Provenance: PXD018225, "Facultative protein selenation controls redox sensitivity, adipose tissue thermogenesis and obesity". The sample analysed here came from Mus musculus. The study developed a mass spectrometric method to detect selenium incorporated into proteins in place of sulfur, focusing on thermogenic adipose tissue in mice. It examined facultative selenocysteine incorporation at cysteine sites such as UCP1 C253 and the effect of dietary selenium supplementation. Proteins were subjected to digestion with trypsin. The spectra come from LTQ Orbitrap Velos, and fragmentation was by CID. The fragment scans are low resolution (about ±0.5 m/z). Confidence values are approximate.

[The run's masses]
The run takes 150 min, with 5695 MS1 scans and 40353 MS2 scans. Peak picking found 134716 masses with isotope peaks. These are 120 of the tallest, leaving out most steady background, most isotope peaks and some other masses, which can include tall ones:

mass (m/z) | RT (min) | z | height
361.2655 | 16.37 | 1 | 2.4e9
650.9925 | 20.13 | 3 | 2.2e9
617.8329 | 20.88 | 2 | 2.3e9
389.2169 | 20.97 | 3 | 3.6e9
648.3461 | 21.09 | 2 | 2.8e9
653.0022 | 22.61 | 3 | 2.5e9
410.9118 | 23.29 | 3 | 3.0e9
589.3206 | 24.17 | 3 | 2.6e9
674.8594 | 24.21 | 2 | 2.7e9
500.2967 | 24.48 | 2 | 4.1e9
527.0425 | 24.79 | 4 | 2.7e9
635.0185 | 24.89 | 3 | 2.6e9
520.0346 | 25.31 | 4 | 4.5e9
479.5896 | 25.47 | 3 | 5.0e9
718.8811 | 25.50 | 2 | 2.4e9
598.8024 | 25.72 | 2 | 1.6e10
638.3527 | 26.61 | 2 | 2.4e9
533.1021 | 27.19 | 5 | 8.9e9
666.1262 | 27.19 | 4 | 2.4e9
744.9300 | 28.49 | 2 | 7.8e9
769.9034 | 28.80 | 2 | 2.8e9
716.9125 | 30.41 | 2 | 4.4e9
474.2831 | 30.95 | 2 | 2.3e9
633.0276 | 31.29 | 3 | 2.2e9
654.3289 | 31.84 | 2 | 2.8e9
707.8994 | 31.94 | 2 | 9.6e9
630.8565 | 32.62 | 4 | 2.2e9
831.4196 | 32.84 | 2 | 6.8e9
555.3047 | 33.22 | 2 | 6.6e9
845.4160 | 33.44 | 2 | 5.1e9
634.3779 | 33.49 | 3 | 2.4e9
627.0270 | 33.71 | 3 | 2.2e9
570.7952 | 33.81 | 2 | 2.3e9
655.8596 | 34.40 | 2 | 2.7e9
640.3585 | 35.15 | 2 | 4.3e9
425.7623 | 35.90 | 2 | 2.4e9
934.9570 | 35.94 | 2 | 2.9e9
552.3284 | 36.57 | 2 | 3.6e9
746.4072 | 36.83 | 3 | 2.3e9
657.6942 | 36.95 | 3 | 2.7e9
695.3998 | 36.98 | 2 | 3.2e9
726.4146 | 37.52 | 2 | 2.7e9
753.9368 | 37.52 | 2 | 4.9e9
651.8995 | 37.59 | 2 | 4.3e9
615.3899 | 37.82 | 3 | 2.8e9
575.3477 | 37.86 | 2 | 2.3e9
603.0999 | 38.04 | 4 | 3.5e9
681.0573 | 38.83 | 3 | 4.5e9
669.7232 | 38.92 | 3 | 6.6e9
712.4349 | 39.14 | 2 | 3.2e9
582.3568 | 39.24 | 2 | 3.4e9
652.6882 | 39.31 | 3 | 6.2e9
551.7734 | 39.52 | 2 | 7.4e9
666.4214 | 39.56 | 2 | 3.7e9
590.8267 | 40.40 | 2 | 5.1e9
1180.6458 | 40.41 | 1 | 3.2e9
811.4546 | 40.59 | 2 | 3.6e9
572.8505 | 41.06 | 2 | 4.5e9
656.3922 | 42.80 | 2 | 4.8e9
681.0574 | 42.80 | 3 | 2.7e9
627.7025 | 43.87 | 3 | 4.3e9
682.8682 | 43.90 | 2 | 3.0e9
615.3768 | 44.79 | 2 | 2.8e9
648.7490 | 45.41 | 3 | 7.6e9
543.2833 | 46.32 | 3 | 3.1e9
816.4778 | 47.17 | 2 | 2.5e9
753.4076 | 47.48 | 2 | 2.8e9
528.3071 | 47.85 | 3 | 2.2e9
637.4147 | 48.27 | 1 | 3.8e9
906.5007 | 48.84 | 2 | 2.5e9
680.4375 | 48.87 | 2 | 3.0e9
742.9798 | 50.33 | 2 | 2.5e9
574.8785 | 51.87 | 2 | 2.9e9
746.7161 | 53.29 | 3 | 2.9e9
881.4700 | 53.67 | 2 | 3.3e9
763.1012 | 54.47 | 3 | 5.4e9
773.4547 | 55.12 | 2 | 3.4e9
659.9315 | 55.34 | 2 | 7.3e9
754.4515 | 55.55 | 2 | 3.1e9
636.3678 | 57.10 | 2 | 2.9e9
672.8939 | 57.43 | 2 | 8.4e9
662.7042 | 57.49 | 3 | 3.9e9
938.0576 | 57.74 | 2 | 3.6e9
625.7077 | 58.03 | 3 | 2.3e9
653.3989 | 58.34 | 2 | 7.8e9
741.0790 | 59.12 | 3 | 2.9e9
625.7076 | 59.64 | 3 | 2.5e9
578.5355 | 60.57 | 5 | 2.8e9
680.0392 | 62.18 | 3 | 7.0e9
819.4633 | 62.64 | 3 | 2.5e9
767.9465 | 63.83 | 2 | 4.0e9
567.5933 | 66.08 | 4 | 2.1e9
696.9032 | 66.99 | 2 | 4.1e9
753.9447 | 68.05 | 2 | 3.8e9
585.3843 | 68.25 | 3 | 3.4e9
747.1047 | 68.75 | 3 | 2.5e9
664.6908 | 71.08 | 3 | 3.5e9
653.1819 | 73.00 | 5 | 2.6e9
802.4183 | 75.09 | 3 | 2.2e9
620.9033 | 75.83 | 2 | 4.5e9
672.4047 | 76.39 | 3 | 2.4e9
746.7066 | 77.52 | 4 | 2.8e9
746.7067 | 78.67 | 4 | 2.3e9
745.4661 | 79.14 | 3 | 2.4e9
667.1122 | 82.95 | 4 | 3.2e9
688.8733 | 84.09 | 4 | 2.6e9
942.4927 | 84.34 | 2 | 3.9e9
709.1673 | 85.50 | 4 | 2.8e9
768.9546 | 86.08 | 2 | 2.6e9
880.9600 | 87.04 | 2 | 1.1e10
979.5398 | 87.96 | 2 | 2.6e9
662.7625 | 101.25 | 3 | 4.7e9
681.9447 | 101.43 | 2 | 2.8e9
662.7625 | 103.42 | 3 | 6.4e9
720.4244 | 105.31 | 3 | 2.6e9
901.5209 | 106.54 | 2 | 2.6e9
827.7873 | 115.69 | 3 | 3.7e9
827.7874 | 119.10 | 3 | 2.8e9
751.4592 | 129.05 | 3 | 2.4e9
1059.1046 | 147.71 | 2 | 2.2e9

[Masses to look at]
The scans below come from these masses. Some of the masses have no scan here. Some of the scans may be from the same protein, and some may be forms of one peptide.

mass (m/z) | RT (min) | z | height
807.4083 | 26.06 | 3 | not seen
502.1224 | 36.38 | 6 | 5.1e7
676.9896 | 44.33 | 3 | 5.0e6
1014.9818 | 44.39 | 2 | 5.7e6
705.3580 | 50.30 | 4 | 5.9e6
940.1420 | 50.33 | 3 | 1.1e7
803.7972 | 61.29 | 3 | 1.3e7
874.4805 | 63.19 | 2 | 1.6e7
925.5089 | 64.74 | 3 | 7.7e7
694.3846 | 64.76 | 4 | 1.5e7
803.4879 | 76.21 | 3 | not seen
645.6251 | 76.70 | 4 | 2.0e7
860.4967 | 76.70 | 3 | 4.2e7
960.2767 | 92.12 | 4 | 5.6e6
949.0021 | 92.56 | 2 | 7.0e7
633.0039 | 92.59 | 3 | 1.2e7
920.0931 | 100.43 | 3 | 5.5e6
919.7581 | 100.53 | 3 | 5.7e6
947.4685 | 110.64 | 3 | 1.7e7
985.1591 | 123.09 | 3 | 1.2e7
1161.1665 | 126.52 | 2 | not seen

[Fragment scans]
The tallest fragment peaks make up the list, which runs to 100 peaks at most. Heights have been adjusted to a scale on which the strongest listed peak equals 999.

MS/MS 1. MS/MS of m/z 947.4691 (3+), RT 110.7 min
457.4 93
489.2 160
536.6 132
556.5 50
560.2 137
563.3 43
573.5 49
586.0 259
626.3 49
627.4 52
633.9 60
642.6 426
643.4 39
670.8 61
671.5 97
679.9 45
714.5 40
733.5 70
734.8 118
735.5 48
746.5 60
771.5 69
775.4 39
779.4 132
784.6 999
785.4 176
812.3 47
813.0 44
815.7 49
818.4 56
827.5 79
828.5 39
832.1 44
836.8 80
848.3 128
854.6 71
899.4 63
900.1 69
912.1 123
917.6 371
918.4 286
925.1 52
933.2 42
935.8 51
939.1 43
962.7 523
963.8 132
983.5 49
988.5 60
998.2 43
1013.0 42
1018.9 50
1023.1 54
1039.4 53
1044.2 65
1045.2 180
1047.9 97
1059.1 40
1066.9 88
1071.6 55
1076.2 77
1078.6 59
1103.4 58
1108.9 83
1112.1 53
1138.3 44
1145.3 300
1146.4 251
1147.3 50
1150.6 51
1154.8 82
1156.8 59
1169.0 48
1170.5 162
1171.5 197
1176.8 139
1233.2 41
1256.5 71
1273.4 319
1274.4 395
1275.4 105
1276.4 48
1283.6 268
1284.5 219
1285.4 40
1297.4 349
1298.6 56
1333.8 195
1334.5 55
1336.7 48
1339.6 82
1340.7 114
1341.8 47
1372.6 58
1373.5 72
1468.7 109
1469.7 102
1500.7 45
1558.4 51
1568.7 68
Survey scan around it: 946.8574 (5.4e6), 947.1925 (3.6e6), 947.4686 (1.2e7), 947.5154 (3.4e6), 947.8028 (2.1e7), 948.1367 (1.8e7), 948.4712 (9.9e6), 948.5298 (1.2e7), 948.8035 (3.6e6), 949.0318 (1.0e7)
What each peak is:
457.4 → b2
489.2 → y4
560.2 → y5
714.5 → b4
734.8 → b11^2+
779.4 → y13^2+
784.6 → b12^2+
848.3 → b13^2+
899.4 → y8-H2O
917.6 → y8
962.7 → b14^2+
1066.9 → b16-H2O^2+ or b16-NH3^2+
1071.6 → b7
1145.3 → y9
1146.4 → y9 isotope
1170.5 → b8
1176.8 → b18^2+
1273.4 → y10
1283.6 → b9
1284.5 → b9 isotope
1333.8 → b21^2+
1340.7 → b10
1341.8 → b10 isotope
1372.6 → y11
1468.7 → b11
1469.7 → b11 isotope
1500.7 → y12
Likeliest peptide: [TMT6plex]-VQQEIDEVIGQVQC[Nethylmaleimide]PEMADQAR - 0.99
Protein: Cytochrome P450 (Cyp2d22, Q9JKY7)

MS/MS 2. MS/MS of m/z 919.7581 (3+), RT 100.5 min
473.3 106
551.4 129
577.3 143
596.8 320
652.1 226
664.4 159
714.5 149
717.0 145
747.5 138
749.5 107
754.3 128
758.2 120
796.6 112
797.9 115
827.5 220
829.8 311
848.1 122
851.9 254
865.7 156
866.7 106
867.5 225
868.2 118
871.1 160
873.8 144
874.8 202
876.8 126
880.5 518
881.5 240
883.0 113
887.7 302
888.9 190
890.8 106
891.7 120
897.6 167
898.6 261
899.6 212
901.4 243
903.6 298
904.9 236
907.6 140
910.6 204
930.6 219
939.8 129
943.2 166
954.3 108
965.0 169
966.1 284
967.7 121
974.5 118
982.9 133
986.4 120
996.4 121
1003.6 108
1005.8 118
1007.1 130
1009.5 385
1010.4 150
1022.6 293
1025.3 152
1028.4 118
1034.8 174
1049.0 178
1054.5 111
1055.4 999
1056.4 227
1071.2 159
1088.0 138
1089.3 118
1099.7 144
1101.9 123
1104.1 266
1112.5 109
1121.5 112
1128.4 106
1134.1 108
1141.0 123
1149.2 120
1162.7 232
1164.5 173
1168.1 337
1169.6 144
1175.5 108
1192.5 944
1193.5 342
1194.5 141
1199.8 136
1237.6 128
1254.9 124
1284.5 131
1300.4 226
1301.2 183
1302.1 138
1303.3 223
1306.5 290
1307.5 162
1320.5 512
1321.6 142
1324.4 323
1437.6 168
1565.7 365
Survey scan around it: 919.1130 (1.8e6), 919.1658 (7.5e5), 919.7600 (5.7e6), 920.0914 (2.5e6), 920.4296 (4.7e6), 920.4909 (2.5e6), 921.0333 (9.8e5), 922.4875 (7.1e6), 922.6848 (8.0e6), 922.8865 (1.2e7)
What each peak is:
577.3 → b3
596.8 → y8^2+
664.4 → b4
827.5 → y6
851.9 → b12^2+
874.8 → y12^2+
880.5 → b6
881.5 → b6 isotope
966.1 → b13^2+
1009.5 → b7
1010.4 → b7 isotope
1022.6 → b14^2+
1055.4 → y7
1056.4 → y7 isotope
1104.1 → b15^2+
1164.5 → y17^2+
1168.1 → b16^2+
1192.5 → y8
1193.5 → y8 isotope
1320.5 → y9
1321.6 → y9 isotope
1324.4 → b9
1437.6 → b10
1565.7 → b11
Likeliest peptide: [TMT6plex]-EAFSTDEC[Nethylmaleimide]SIQHC[Nethylmaleimide]LYQFTR - 0.99
Protein: Ubiquitin carboxyl-terminal hydrolase 16 (Usp16, Q99LG0)

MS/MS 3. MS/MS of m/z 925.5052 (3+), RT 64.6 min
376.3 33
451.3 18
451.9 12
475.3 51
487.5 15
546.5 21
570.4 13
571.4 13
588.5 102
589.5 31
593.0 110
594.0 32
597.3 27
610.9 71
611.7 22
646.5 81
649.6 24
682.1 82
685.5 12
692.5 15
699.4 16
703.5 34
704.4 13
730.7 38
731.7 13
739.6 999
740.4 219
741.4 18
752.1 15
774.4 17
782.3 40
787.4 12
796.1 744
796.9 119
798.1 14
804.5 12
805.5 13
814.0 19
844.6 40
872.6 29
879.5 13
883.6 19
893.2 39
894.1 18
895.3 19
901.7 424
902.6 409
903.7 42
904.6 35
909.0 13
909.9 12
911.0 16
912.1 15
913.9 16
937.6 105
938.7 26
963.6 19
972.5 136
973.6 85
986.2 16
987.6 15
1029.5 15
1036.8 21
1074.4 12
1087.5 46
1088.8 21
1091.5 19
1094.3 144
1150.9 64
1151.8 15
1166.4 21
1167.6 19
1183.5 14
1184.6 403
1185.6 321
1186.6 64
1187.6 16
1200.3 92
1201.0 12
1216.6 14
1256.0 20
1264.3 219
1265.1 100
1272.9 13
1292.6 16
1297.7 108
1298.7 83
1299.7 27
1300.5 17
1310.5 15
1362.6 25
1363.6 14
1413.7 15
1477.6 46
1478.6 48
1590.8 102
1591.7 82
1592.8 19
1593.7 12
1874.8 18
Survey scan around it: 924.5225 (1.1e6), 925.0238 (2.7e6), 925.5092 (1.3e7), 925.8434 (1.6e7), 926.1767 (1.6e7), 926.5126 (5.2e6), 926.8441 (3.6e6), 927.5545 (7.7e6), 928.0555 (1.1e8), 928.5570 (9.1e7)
What each peak is:
376.3 → y1
475.3 → y2
546.5 → b7^2+
588.5 → y3
589.5 → y3 isotope
593.0 → y9^2+
610.9 → b8^2+
646.5 → b9^2+
649.6 → y10^2+
682.1 → b10^2+
703.5 → y4
704.4 → y4 isotope
739.6 → b11^2+
782.3 → b5-H2O
796.1 → b12^2+
844.6 → b13^2+
901.7 → y6 or b14^2+
937.6 → b15^2+
972.5 → y7
973.6 → y7 isotope
1087.5 → y8
1094.3 → b18^2+ or y18-H2O^2+
1184.6 → y9
1185.6 → y9 isotope
1200.3 → b20^2+
1297.7 → y10
1298.7 → y10 isotope
1362.6 → b10
1363.6 → b10 isotope
1477.6 → b11
1478.6 → b11 isotope
1590.8 → b12
1591.7 → b12 isotope
Likeliest peptide: [TMT6plex]-RAIETYQEAADLPDAPTDLVK[TMT6plex] - 0.99
Protein: Aspartyl/asparaginyl beta-hydroxylase (Asph, Q8BSY0)

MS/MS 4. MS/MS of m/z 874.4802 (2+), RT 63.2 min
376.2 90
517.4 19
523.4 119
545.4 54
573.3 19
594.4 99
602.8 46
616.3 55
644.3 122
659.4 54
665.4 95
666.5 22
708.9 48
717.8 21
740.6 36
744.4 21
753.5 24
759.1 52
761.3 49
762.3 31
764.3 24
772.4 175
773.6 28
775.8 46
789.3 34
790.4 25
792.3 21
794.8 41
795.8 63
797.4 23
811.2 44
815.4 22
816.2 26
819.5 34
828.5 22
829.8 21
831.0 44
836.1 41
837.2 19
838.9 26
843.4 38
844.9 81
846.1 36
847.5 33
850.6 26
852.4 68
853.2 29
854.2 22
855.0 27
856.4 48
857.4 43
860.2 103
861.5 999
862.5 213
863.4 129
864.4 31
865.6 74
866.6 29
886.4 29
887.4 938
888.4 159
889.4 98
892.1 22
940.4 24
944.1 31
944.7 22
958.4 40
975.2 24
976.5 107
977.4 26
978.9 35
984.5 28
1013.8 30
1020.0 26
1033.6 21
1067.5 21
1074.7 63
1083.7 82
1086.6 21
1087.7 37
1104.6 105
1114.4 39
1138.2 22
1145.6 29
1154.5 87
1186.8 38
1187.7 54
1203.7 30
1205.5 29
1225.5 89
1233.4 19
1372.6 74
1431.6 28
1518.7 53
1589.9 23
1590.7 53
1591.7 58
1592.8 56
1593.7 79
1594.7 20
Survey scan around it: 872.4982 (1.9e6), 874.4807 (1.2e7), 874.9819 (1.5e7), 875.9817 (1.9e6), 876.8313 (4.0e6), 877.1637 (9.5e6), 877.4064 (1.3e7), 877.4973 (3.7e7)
What each peak is:
376.2 → y1
523.4 → y2
545.4 → b2
594.4 → y3
616.3 → a3
644.3 → b3
665.4 → y4
666.5 → y4 isotope
744.4 → a4
772.4 → b4
861.5 → y6
862.5 → y6 isotope
887.4 → b5
888.4 → b5 isotope
958.4 → y7-H2O
976.5 → y7
977.4 → y7 isotope
984.5 → b6
1083.7 → b7
1086.6 → y8-H2O
1087.7 → y8-NH3
1104.6 → y8
1154.5 → b8
1203.7 → y9
1225.5 → b9
1372.6 → b10
Likeliest peptide: [TMT6plex]-SC[Nethylmaleimide]VQDPVAAFK[TMT6plex] - 0.99
Protein: Protein TANC1 (Tanc1, Q0VGY8)

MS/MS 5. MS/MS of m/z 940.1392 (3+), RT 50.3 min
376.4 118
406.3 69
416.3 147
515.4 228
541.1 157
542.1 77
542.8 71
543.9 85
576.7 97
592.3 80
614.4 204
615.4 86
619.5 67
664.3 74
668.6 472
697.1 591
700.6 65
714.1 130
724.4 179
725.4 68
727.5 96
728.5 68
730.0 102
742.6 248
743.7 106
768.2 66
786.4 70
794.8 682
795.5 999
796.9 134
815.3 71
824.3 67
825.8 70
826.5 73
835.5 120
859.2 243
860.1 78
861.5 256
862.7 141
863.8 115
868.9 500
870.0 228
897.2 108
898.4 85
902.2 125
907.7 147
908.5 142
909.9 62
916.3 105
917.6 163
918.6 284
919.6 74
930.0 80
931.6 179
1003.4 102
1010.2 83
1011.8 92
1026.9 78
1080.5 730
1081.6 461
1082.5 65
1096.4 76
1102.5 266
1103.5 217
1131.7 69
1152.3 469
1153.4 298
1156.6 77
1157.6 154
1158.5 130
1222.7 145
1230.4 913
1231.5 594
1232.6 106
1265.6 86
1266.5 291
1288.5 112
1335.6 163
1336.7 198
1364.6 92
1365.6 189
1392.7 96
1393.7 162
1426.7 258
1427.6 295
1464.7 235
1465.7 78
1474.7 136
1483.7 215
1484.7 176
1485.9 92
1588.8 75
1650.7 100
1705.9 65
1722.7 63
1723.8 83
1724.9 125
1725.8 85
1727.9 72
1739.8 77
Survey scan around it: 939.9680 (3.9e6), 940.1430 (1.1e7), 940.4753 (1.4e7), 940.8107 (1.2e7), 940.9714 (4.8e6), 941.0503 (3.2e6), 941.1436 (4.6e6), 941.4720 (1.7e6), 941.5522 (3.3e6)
What each peak is:
376.4 → y1
664.3 → b11^2+
668.6 → y10^2+
697.1 → y11^2+
714.1 → b12^2+
742.6 → b13^2+
794.8 → y13^2+
859.2 → y14^2+
916.3 → b7
918.6 → b17^2+
1003.4 → b8
1080.5 → y7
1081.6 → y7 isotope
1102.5 → b9
1103.5 → b9 isotope
1230.4 → b10
1231.5 → b10 isotope
1335.6 → y10
1392.7 → y11
1426.7 → b12
1483.7 → b13
1484.7 → b13 isotope
1588.8 → y13
Likeliest peptide: [TMT6plex]-ASGGGEC[Nethylmaleimide]SVQPVGPSAPDTYEVK[TMT6plex] - 0.99
Protein: E3 ubiquitin-protein ligase DTX3L (Dtx3l, Q3UIR3)

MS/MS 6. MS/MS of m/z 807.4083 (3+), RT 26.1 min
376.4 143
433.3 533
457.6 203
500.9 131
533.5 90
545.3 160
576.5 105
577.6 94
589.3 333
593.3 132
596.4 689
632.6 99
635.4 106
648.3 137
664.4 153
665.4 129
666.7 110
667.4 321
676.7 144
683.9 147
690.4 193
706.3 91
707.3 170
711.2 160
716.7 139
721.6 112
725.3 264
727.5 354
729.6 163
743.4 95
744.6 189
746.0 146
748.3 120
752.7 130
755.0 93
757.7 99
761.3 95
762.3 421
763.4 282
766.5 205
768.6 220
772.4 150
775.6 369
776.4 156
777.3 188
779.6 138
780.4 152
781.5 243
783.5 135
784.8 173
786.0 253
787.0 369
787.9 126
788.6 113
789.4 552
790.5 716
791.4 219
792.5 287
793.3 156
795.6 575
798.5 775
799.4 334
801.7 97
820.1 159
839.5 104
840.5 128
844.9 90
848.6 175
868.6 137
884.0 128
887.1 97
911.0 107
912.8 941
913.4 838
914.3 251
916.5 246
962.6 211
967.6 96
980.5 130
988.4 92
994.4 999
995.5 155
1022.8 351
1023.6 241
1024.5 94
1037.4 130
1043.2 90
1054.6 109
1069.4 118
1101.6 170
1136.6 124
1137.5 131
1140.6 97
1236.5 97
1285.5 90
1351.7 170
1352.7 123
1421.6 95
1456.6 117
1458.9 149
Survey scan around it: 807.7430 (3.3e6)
What each peak is:
376.4 → y1
433.3 → y2
589.3 → b4
596.4 → y3
667.4 → b11-H2O^2+
725.3 → y4
775.6 → b13-H2O^2+
801.7 → precursor-H2O^3+
848.6 → b14^2+
912.8 → b15^2+
916.5 → y14^2+
980.5 → y15^2+
994.4 → b16^2+
1022.8 → b17^2+
1069.4 → y7
1101.6 → b9
1351.7 → b11
1352.7 → b11 isotope
Likeliest peptide: [TMT6plex]-GSSQPNLSTSYSEQEYGK[TMT6plex] - 0.99
Protein: Epsin-2 (Epn2, Q8CHU3)

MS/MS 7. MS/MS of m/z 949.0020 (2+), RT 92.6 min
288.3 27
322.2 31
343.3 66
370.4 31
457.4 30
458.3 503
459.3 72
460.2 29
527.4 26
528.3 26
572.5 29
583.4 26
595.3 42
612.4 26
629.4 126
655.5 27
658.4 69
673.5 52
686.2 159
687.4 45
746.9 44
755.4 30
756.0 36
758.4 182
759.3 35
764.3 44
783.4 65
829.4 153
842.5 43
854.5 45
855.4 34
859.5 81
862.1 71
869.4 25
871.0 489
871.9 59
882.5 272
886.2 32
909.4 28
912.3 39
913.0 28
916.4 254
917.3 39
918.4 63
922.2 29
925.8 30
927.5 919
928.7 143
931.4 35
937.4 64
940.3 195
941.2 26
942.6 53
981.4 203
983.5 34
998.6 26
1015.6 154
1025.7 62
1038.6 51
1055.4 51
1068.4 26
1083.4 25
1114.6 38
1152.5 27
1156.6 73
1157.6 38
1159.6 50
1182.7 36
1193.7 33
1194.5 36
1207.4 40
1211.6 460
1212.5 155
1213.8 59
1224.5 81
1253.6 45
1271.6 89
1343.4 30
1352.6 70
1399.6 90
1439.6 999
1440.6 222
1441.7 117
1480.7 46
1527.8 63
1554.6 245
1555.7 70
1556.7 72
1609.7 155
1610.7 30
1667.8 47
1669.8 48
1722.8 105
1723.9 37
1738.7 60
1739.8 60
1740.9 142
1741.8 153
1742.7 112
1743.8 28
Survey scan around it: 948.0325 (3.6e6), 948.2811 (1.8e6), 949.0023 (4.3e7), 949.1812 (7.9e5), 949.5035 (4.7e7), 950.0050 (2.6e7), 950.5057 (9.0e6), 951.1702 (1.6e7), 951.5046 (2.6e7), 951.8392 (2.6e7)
What each peak is:
343.3 → b1
458.3 → b2
459.3 → b2 isotope
658.4 → a3
686.2 → b3
687.4 → b3 isotope
755.4 → a4
783.4 → b4
854.5 → a5
859.5 → y6
882.5 → b5
916.4 → y7
917.3 → y7 isotope
981.4 → b6
1015.6 → y8
1038.6 → b7
1114.6 → y9
1193.7 → y10-H2O
1194.5 → y10-NH3
1211.6 → y10
1212.5 → y10 isotope
1224.5 → b8
1352.6 → b9
1439.6 → y11
1440.6 → y11 isotope
1480.7 → b10
1554.6 → y12
1555.7 → y12 isotope
1609.7 → b11
1610.7 → b11 isotope
1722.8 → b12
1723.9 → b12 isotope
Likeliest peptide: [TMT6plex]-LDC[Nethylmaleimide]PVVGWQQELR - 0.99
Protein: Dehydrogenase/reductase SDR family member 13 (Dhrs13, Q5SS80)

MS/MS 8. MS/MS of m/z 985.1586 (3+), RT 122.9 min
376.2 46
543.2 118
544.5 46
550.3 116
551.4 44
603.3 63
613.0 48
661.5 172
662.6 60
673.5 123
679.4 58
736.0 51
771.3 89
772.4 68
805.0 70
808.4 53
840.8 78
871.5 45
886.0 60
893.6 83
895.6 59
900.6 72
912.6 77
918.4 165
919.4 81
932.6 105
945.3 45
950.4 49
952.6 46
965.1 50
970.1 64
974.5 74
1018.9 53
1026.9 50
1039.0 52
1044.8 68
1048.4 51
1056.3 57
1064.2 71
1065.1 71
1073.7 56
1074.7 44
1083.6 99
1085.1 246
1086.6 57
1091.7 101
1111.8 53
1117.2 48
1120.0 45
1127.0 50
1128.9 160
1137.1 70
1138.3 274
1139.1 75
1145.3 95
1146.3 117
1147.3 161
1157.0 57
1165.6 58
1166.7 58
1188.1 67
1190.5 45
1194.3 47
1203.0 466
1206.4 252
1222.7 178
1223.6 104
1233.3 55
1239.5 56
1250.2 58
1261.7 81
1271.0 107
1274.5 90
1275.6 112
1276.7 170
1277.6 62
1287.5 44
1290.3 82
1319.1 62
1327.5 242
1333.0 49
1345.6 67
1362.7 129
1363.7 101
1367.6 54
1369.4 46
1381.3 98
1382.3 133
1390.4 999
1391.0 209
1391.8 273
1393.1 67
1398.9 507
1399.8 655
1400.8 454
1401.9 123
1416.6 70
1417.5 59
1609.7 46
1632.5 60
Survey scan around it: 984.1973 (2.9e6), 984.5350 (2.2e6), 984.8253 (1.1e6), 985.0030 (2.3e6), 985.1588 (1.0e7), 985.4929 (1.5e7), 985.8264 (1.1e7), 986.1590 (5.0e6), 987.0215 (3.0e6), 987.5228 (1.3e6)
What each peak is:
543.2 → b3
550.3 → y4
551.4 → y4 isotope
661.5 → y9^2+
673.5 → b8^2+ or y15-H2O^3+
679.4 → y5
771.3 → b4
805.0 → y12^2+
808.4 → y6
918.4 → b5
919.4 → b5 isotope
1073.7 → b14^2+
1138.3 → b15^2+
1165.6 → y7
1203.0 → b16^2+
1206.4 → y17^2+
1222.7 → y8
1223.6 → y8 isotope
1261.7 → y18-H2O^2+
1271.0 → y18^2+
1274.5 → b7
1327.5 → b8-H2O or y19^2+
1345.6 → b8
1381.3 → b19-H2O^2+
1390.4 → b19^2+
1416.6 → b9
1417.5 → b9 isotope
Likeliest peptide: [TMT6plex]-ALEC[Nethylmaleimide]FC[Nethylmaleimide]QAASEVGK[TMT6plex]EEFLDR - 0.99
Protein: Nuclear pore complex protein Nup160 (Nup160, Q9Z0W3)

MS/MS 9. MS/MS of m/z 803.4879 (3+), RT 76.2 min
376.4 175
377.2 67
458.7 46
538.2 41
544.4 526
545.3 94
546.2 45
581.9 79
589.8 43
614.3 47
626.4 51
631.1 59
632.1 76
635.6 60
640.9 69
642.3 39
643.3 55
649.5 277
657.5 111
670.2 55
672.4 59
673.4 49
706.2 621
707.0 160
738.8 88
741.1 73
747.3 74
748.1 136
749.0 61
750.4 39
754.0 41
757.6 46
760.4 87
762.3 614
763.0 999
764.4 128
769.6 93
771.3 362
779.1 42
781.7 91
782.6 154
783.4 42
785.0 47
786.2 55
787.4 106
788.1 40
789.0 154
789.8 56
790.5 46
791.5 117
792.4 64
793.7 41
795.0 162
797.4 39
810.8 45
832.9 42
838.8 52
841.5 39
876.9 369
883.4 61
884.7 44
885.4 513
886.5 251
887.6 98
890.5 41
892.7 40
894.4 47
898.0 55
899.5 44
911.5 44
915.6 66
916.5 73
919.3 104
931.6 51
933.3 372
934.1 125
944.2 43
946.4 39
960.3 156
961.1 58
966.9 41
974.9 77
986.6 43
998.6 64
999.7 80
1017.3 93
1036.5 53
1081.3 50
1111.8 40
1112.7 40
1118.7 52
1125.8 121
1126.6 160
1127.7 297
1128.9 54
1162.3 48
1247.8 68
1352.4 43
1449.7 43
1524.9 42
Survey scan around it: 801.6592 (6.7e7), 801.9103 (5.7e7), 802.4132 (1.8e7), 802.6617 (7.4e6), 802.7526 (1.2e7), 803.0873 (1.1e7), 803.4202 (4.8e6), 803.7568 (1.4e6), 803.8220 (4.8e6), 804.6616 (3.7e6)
What each peak is:
376.4 → y1
544.4 → y3
545.3 → y3 isotope
649.5 → b9^2+
657.5 → y4
706.2 → b10^2+
762.3 → b11^2+
876.9 → b13^2+
885.4 → y6
886.5 → y6 isotope
915.6 → b5
933.3 → b14^2+
998.6 → y7
1017.3 → b16^2+
1111.8 → y8
Likeliest peptide: [TMT6plex]-GSSPK[TMT6plex]PPGMILPMIPAK[TMT6plex] - 0.99
Protein: SH3 and PX domain-containing protein 2B (Sh3pxd2b, A2AAY5)

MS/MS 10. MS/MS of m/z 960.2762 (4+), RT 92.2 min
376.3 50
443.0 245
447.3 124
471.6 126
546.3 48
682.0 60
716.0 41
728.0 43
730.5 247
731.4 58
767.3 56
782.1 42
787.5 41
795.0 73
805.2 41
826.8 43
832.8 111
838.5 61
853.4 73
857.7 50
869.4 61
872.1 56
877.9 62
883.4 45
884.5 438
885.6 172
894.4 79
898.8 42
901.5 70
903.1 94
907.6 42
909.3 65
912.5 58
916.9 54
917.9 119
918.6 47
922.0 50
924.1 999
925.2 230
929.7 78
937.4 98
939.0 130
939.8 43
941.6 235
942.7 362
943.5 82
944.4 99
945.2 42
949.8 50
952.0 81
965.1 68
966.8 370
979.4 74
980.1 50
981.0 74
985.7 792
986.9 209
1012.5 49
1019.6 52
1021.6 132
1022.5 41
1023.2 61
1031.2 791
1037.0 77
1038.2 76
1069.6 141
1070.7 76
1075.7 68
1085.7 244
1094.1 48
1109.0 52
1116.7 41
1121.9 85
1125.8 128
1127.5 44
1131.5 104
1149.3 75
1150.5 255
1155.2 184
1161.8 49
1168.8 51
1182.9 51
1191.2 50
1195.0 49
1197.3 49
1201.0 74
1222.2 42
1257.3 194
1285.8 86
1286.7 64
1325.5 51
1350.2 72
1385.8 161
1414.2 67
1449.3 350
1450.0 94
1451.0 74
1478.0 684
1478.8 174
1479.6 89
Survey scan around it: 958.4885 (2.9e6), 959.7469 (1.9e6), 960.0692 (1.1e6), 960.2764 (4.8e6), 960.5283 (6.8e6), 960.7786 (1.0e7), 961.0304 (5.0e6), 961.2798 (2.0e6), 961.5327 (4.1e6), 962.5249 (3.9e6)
What each peak is:
376.3 → y1
443.0 → y7^2+
447.3 → y2
471.6 → y8^2+
546.3 → y3
730.5 → y5
731.4 → y5 isotope
787.5 → y6
884.5 → y7
885.6 → y7 isotope
941.6 → y8
944.4 → b6
1012.5 → y9
1021.6 → b13^2+
1069.6 → y10
1070.7 → y10 isotope
1085.7 → b14^2+
1150.5 → b15^2+
1257.3 → b17^2+
1285.8 → b18^2+
1449.3 → b22^2+
1478.0 → b23^2+
Likeliest peptide: [TMT6plex]-DLLEEDELQEQK[TMT6plex]LQETLGQAGAGPGPSVAK[TMT6plex] - 0.99
Protein: Tyrosine-protein phosphatase non-receptor type 23 (Ptpn23, Q6PB44)

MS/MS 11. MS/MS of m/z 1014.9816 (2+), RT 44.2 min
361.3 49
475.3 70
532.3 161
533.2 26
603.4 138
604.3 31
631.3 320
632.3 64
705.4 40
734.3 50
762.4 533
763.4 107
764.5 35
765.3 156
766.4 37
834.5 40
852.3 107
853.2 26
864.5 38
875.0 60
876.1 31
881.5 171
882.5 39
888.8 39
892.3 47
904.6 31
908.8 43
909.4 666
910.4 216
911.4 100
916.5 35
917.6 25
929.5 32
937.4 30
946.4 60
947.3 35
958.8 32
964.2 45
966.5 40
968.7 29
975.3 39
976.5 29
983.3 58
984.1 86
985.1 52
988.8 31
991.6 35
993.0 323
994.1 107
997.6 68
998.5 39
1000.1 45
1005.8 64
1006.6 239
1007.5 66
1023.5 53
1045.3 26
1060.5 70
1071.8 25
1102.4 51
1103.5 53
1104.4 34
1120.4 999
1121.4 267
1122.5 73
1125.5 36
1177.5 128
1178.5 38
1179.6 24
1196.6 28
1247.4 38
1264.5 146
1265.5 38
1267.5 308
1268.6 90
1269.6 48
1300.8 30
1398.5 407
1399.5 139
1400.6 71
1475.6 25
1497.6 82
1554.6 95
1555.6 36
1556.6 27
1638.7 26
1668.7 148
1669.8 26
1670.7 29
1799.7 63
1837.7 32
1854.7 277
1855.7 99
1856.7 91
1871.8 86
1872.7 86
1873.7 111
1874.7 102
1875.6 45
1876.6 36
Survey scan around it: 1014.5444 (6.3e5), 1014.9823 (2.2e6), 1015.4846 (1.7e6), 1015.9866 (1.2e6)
What each peak is:
361.3 → b1
532.3 → b3
533.2 → b3 isotope
603.4 → a4
631.3 → b4
632.3 → b4 isotope
734.3 → a5
762.4 → b5
763.4 → b5 isotope
765.3 → y6
766.4 → y6 isotope
852.3 → y7
853.2 → y7 isotope
881.5 → a6
909.4 → b6
910.4 → b6 isotope
966.5 → y8
1023.5 → y9
1102.4 → y10-H2O
1103.5 → y10-NH3
1104.4 → y10-NH3 isotope
1120.4 → y10
1121.4 → y10 isotope
1177.5 → b9
1178.5 → b9 isotope
1264.5 → b10
1265.5 → b10 isotope
1267.5 → y11
1268.6 → y11 isotope
1398.5 → y12
1399.5 → y12 isotope
1475.6 → b12
1497.6 → y13
1554.6 → y14
1555.6 → y14 isotope
1638.7 → b13
1668.7 → y15
1669.8 → y15 isotope
1837.7 → b15-NH3
1854.7 → b15
1855.7 → b15 isotope
Likeliest peptide: [TMT6plex]-MNGVMFPGNSPNYTDR - 0.99
Protein: Serine/threonine-protein phosphatase 4 regulatory subunit 2 (Ppp4r2, Q0VGB7)

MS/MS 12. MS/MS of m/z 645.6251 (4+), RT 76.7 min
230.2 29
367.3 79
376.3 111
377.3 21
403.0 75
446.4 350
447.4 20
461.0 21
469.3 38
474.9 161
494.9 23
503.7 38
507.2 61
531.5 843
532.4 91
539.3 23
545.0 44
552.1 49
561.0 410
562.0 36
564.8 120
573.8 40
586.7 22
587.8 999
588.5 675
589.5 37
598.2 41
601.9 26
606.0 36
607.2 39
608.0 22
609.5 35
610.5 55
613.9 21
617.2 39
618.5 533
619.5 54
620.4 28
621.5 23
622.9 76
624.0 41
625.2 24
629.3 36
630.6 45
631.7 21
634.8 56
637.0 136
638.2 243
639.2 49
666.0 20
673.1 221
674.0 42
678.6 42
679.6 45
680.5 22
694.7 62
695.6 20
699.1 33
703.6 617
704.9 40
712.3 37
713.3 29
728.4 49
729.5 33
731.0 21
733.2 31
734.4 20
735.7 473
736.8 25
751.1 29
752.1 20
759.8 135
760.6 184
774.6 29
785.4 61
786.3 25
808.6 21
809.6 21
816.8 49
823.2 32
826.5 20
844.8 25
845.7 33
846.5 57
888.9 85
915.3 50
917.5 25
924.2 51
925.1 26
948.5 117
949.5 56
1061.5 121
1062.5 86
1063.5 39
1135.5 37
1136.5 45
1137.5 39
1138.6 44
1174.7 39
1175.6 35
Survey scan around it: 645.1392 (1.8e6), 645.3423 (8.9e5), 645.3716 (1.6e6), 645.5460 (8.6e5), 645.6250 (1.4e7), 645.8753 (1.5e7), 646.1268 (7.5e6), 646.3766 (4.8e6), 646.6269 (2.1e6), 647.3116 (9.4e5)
What each peak is:
376.3 → y1
377.3 → y1 isotope
446.4 → y4^2+
474.9 → b7^2+
531.5 → b8^2+
561.0 → y6^2+
587.8 → b9^2+
618.5 → y7^2+ or y13^3+
629.3 → b4
673.1 → b11^2+
703.6 → y9^2+
728.4 → b5
759.8 → y10^2+
785.4 → b6
786.3 → b6 isotope
888.9 → b15^2+ or y12-H2O^2+
948.5 → b7
949.5 → b7 isotope
1061.5 → b8
1062.5 → b8 isotope
1174.7 → b9
1175.6 → b9 isotope
Likeliest peptide: [TMT6plex]-NDLGVGYLLLGDNDSAK[TMT6plex]K[TMT6plex] - 0.99
Protein: Aspartyl/asparaginyl beta-hydroxylase (Asph, Q8BSY0)

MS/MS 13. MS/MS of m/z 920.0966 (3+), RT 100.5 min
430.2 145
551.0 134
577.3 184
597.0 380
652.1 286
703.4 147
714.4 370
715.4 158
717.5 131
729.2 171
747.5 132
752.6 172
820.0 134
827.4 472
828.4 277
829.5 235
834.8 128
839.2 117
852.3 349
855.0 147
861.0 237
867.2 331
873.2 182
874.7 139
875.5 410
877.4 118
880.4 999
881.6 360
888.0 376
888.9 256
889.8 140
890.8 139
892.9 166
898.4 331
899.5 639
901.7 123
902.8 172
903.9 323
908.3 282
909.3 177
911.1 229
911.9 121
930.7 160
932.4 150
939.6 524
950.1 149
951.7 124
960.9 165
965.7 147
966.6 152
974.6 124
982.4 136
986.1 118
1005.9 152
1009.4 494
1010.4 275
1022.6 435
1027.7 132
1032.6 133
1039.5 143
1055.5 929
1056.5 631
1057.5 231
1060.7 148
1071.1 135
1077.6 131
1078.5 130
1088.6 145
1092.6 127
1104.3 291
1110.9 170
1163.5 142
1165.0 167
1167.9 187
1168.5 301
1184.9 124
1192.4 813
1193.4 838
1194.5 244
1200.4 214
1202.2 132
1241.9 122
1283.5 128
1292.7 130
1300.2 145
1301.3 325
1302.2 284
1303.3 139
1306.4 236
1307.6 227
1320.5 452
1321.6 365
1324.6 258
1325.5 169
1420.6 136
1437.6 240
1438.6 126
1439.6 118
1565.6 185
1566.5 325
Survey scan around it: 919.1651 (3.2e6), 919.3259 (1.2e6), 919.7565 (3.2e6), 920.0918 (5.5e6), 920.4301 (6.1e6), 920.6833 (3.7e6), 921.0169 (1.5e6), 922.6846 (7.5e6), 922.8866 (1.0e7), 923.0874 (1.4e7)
What each peak is:
430.2 → b2
577.3 → b3
597.0 → y8^2+
714.4 → y5
715.4 → y5 isotope
717.5 → y10^2+
827.4 → y6
828.4 → y6 isotope
852.3 → b12^2+
880.4 → b6
881.6 → b6 isotope
939.6 → y13^2+
1009.4 → b7
1010.4 → b7 isotope
1022.6 → b14^2+
1055.5 → y7
1056.5 → y7 isotope
1165.0 → y17^2+
1168.5 → b16^2+
1192.4 → y8
1320.5 → y9
1321.6 → y9 isotope
1324.6 → b9
1325.5 → b9 isotope
1437.6 → b10
1438.6 → b10 isotope
1565.6 → b11
Likeliest peptide: [TMT6plex]-EAFSTDEC[Nethylmaleimide]SIQHC[Nethylmaleimide]LYQFTR picked at isotope +1 - 0.90; or [TMT6plex]-EAFSTDEC[Nethylmaleimide]SIQ[Deamidated]HC[Nethylmaleimide]LYQFTR - 0.05
Protein: Ubiquitin carboxyl-terminal hydrolase 16 (Usp16, Q99LG0)

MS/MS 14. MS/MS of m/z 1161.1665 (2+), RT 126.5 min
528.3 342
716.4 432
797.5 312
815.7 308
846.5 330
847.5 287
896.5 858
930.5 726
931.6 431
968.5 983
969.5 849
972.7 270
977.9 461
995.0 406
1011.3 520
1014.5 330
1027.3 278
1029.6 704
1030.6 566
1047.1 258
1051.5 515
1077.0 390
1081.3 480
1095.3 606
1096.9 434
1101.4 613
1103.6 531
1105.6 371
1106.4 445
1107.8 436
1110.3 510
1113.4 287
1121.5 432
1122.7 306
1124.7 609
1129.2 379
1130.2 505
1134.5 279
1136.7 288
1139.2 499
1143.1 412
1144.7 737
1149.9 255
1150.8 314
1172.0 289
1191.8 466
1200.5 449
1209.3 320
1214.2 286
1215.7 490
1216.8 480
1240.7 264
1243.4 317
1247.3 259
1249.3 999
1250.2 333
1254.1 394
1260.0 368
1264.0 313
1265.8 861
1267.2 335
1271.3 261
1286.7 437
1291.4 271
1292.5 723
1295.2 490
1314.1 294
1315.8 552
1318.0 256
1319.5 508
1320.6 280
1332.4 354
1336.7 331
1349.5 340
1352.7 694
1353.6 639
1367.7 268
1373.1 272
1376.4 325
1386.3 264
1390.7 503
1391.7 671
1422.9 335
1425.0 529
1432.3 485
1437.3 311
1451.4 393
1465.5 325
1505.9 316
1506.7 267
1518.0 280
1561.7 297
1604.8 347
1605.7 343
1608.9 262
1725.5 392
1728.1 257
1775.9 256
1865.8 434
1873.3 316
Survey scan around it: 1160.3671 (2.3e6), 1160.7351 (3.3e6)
What each peak is:
528.3 → y4
716.4 → b4
797.5 → b5-H2O
930.5 → b6
931.6 → b6 isotope
968.5 → y8
1029.6 → b7
1030.6 → b7 isotope
1105.6 → y9
1215.7 → b8
1352.7 → b9
1353.6 → b9 isotope
1390.7 → y11
1505.9 → y12
1506.7 → y12 isotope
1604.8 → y13
1605.7 → y13 isotope
1775.9 → b13-NH3
Likeliest peptide: [TMT6plex]-LIFIVDVWHPELTPQQR picked at isotope +1 - 0.99
Protein: Aspartyl/asparaginyl beta-hydroxylase (Asph, Q8BSY0)

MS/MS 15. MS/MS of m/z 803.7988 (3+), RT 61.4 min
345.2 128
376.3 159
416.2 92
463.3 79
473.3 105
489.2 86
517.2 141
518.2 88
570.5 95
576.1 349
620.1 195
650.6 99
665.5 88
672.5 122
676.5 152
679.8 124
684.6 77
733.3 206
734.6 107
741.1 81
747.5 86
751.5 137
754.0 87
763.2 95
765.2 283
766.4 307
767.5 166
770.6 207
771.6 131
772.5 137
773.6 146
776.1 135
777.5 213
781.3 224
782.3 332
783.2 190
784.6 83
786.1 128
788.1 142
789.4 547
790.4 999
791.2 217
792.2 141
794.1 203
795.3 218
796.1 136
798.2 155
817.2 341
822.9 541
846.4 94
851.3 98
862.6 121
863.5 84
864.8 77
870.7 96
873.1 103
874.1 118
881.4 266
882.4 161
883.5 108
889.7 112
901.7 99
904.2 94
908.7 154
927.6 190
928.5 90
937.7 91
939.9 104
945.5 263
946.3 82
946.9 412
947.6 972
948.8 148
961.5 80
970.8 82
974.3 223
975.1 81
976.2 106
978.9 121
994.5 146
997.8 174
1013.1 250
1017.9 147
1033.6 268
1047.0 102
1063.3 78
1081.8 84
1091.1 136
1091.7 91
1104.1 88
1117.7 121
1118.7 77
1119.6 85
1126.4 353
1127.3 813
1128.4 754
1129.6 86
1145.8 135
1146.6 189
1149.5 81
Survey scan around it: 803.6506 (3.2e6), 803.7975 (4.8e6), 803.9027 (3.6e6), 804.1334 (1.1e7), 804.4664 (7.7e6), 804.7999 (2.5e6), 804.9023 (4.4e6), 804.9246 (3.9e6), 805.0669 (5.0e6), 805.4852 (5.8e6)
What each peak is:
345.2 → b1
376.3 → y1
416.2 → b2
463.3 → y2
489.2 → a3 or y9^3+
517.2 → b3
665.5 → y4 or y14^3+
676.5 → y8^2+
765.2 → b10^2+
766.4 → y5
767.5 → y5 isotope
777.5 → b5
817.2 → y11^2+
822.9 → b11^2+
864.8 → b12-NH3^2+
873.1 → b12^2+
881.4 → y6
882.4 → y6 isotope
908.7 → b13^2+
945.5 → b7
946.9 → y13^2+
974.3 → b14^2+
997.8 → y14^2+
Likeliest peptide: [TMT6plex]-DATPYPALIK[TMT6plex]DTAMSK[TMT6plex] - 0.99
Protein: Insulin-degrading enzyme (Ide, Q8CGB9)

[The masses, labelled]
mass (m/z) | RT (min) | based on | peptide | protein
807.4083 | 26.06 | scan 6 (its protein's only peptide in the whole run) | [TMT6plex]-GSSQPNLSTSYSEQEYGK[TMT6plex] | Epn2 (rests on one peptide)
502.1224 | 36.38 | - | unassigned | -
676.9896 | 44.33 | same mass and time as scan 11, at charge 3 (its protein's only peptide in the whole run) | [TMT6plex]-MNGVMFPGNSPNYTDR | Ppp4r2 (rests on one peptide)
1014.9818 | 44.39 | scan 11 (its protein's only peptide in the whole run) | [TMT6plex]-MNGVMFPGNSPNYTDR | Ppp4r2 (rests on one peptide)
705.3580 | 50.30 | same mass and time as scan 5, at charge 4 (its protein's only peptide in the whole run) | [TMT6plex]-ASGGGEC[Nethylmaleimide]SVQPVGPSAPDTYEVK[TMT6plex] | Dtx3l (rests on one peptide)
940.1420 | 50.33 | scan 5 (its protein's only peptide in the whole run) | [TMT6plex]-ASGGGEC[Nethylmaleimide]SVQPVGPSAPDTYEVK[TMT6plex] | Dtx3l (rests on one peptide)
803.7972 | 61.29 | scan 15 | [TMT6plex]-DATPYPALIK[TMT6plex]DTAMSK[TMT6plex] | Ide
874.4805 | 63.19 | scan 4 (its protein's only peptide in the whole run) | [TMT6plex]-SC[Nethylmaleimide]VQDPVAAFK[TMT6plex] | Tanc1 (rests on one peptide)
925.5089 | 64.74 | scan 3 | [TMT6plex]-RAIETYQEAADLPDAPTDLVK[TMT6plex] | Asph
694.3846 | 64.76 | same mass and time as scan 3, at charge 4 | [TMT6plex]-RAIETYQEAADLPDAPTDLVK[TMT6plex] | Asph
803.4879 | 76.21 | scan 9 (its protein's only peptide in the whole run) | [TMT6plex]-GSSPK[TMT6plex]PPGMILPMIPAK[TMT6plex] | Sh3pxd2b (rests on one peptide)
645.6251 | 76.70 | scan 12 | [TMT6plex]-NDLGVGYLLLGDNDSAK[TMT6plex]K[TMT6plex] | Asph
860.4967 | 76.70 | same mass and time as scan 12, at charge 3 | [TMT6plex]-NDLGVGYLLLGDNDSAK[TMT6plex]K[TMT6plex] | Asph
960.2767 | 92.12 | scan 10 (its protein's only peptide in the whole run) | [TMT6plex]-DLLEEDELQEQK[TMT6plex]LQETLGQAGAGPGPSVAK[TMT6plex] | Ptpn23 (rests on one peptide)
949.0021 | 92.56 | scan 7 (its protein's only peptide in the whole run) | [TMT6plex]-LDC[Nethylmaleimide]PVVGWQQELR | Dhrs13 (rests on one peptide)
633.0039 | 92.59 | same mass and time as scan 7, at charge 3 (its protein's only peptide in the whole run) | [TMT6plex]-LDC[Nethylmaleimide]PVVGWQQELR | Dhrs13 (rests on one peptide)
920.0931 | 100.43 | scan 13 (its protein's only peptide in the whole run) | [TMT6plex]-EAFSTDEC[Nethylmaleimide]SIQHC[Nethylmaleimide]LYQFTR picked at isotope +1 | Usp16 (rests on one peptide)
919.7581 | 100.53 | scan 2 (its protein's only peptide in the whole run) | [TMT6plex]-EAFSTDEC[Nethylmaleimide]SIQHC[Nethylmaleimide]LYQFTR | Usp16 (rests on one peptide)
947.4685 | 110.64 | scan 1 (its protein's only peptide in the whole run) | [TMT6plex]-VQQEIDEVIGQVQC[Nethylmaleimide]PEMADQAR | Cyp2d22 (rests on one peptide)
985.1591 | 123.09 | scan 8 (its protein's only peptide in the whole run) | [TMT6plex]-ALEC[Nethylmaleimide]FC[Nethylmaleimide]QAASEVGK[TMT6plex]EEFLDR | Nup160 (rests on one peptide)
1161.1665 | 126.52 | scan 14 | [TMT6plex]-LIFIVDVWHPELTPQQR picked at isotope +1 | Asph

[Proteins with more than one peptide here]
- Scans 3, 12 and 14: 3 peptides of Aspartyl/asparaginyl beta-hydroxylase (Asph, Q8BSY0). These scans cover residues 383-403, 441-458 and 719-735 of its 741 residues.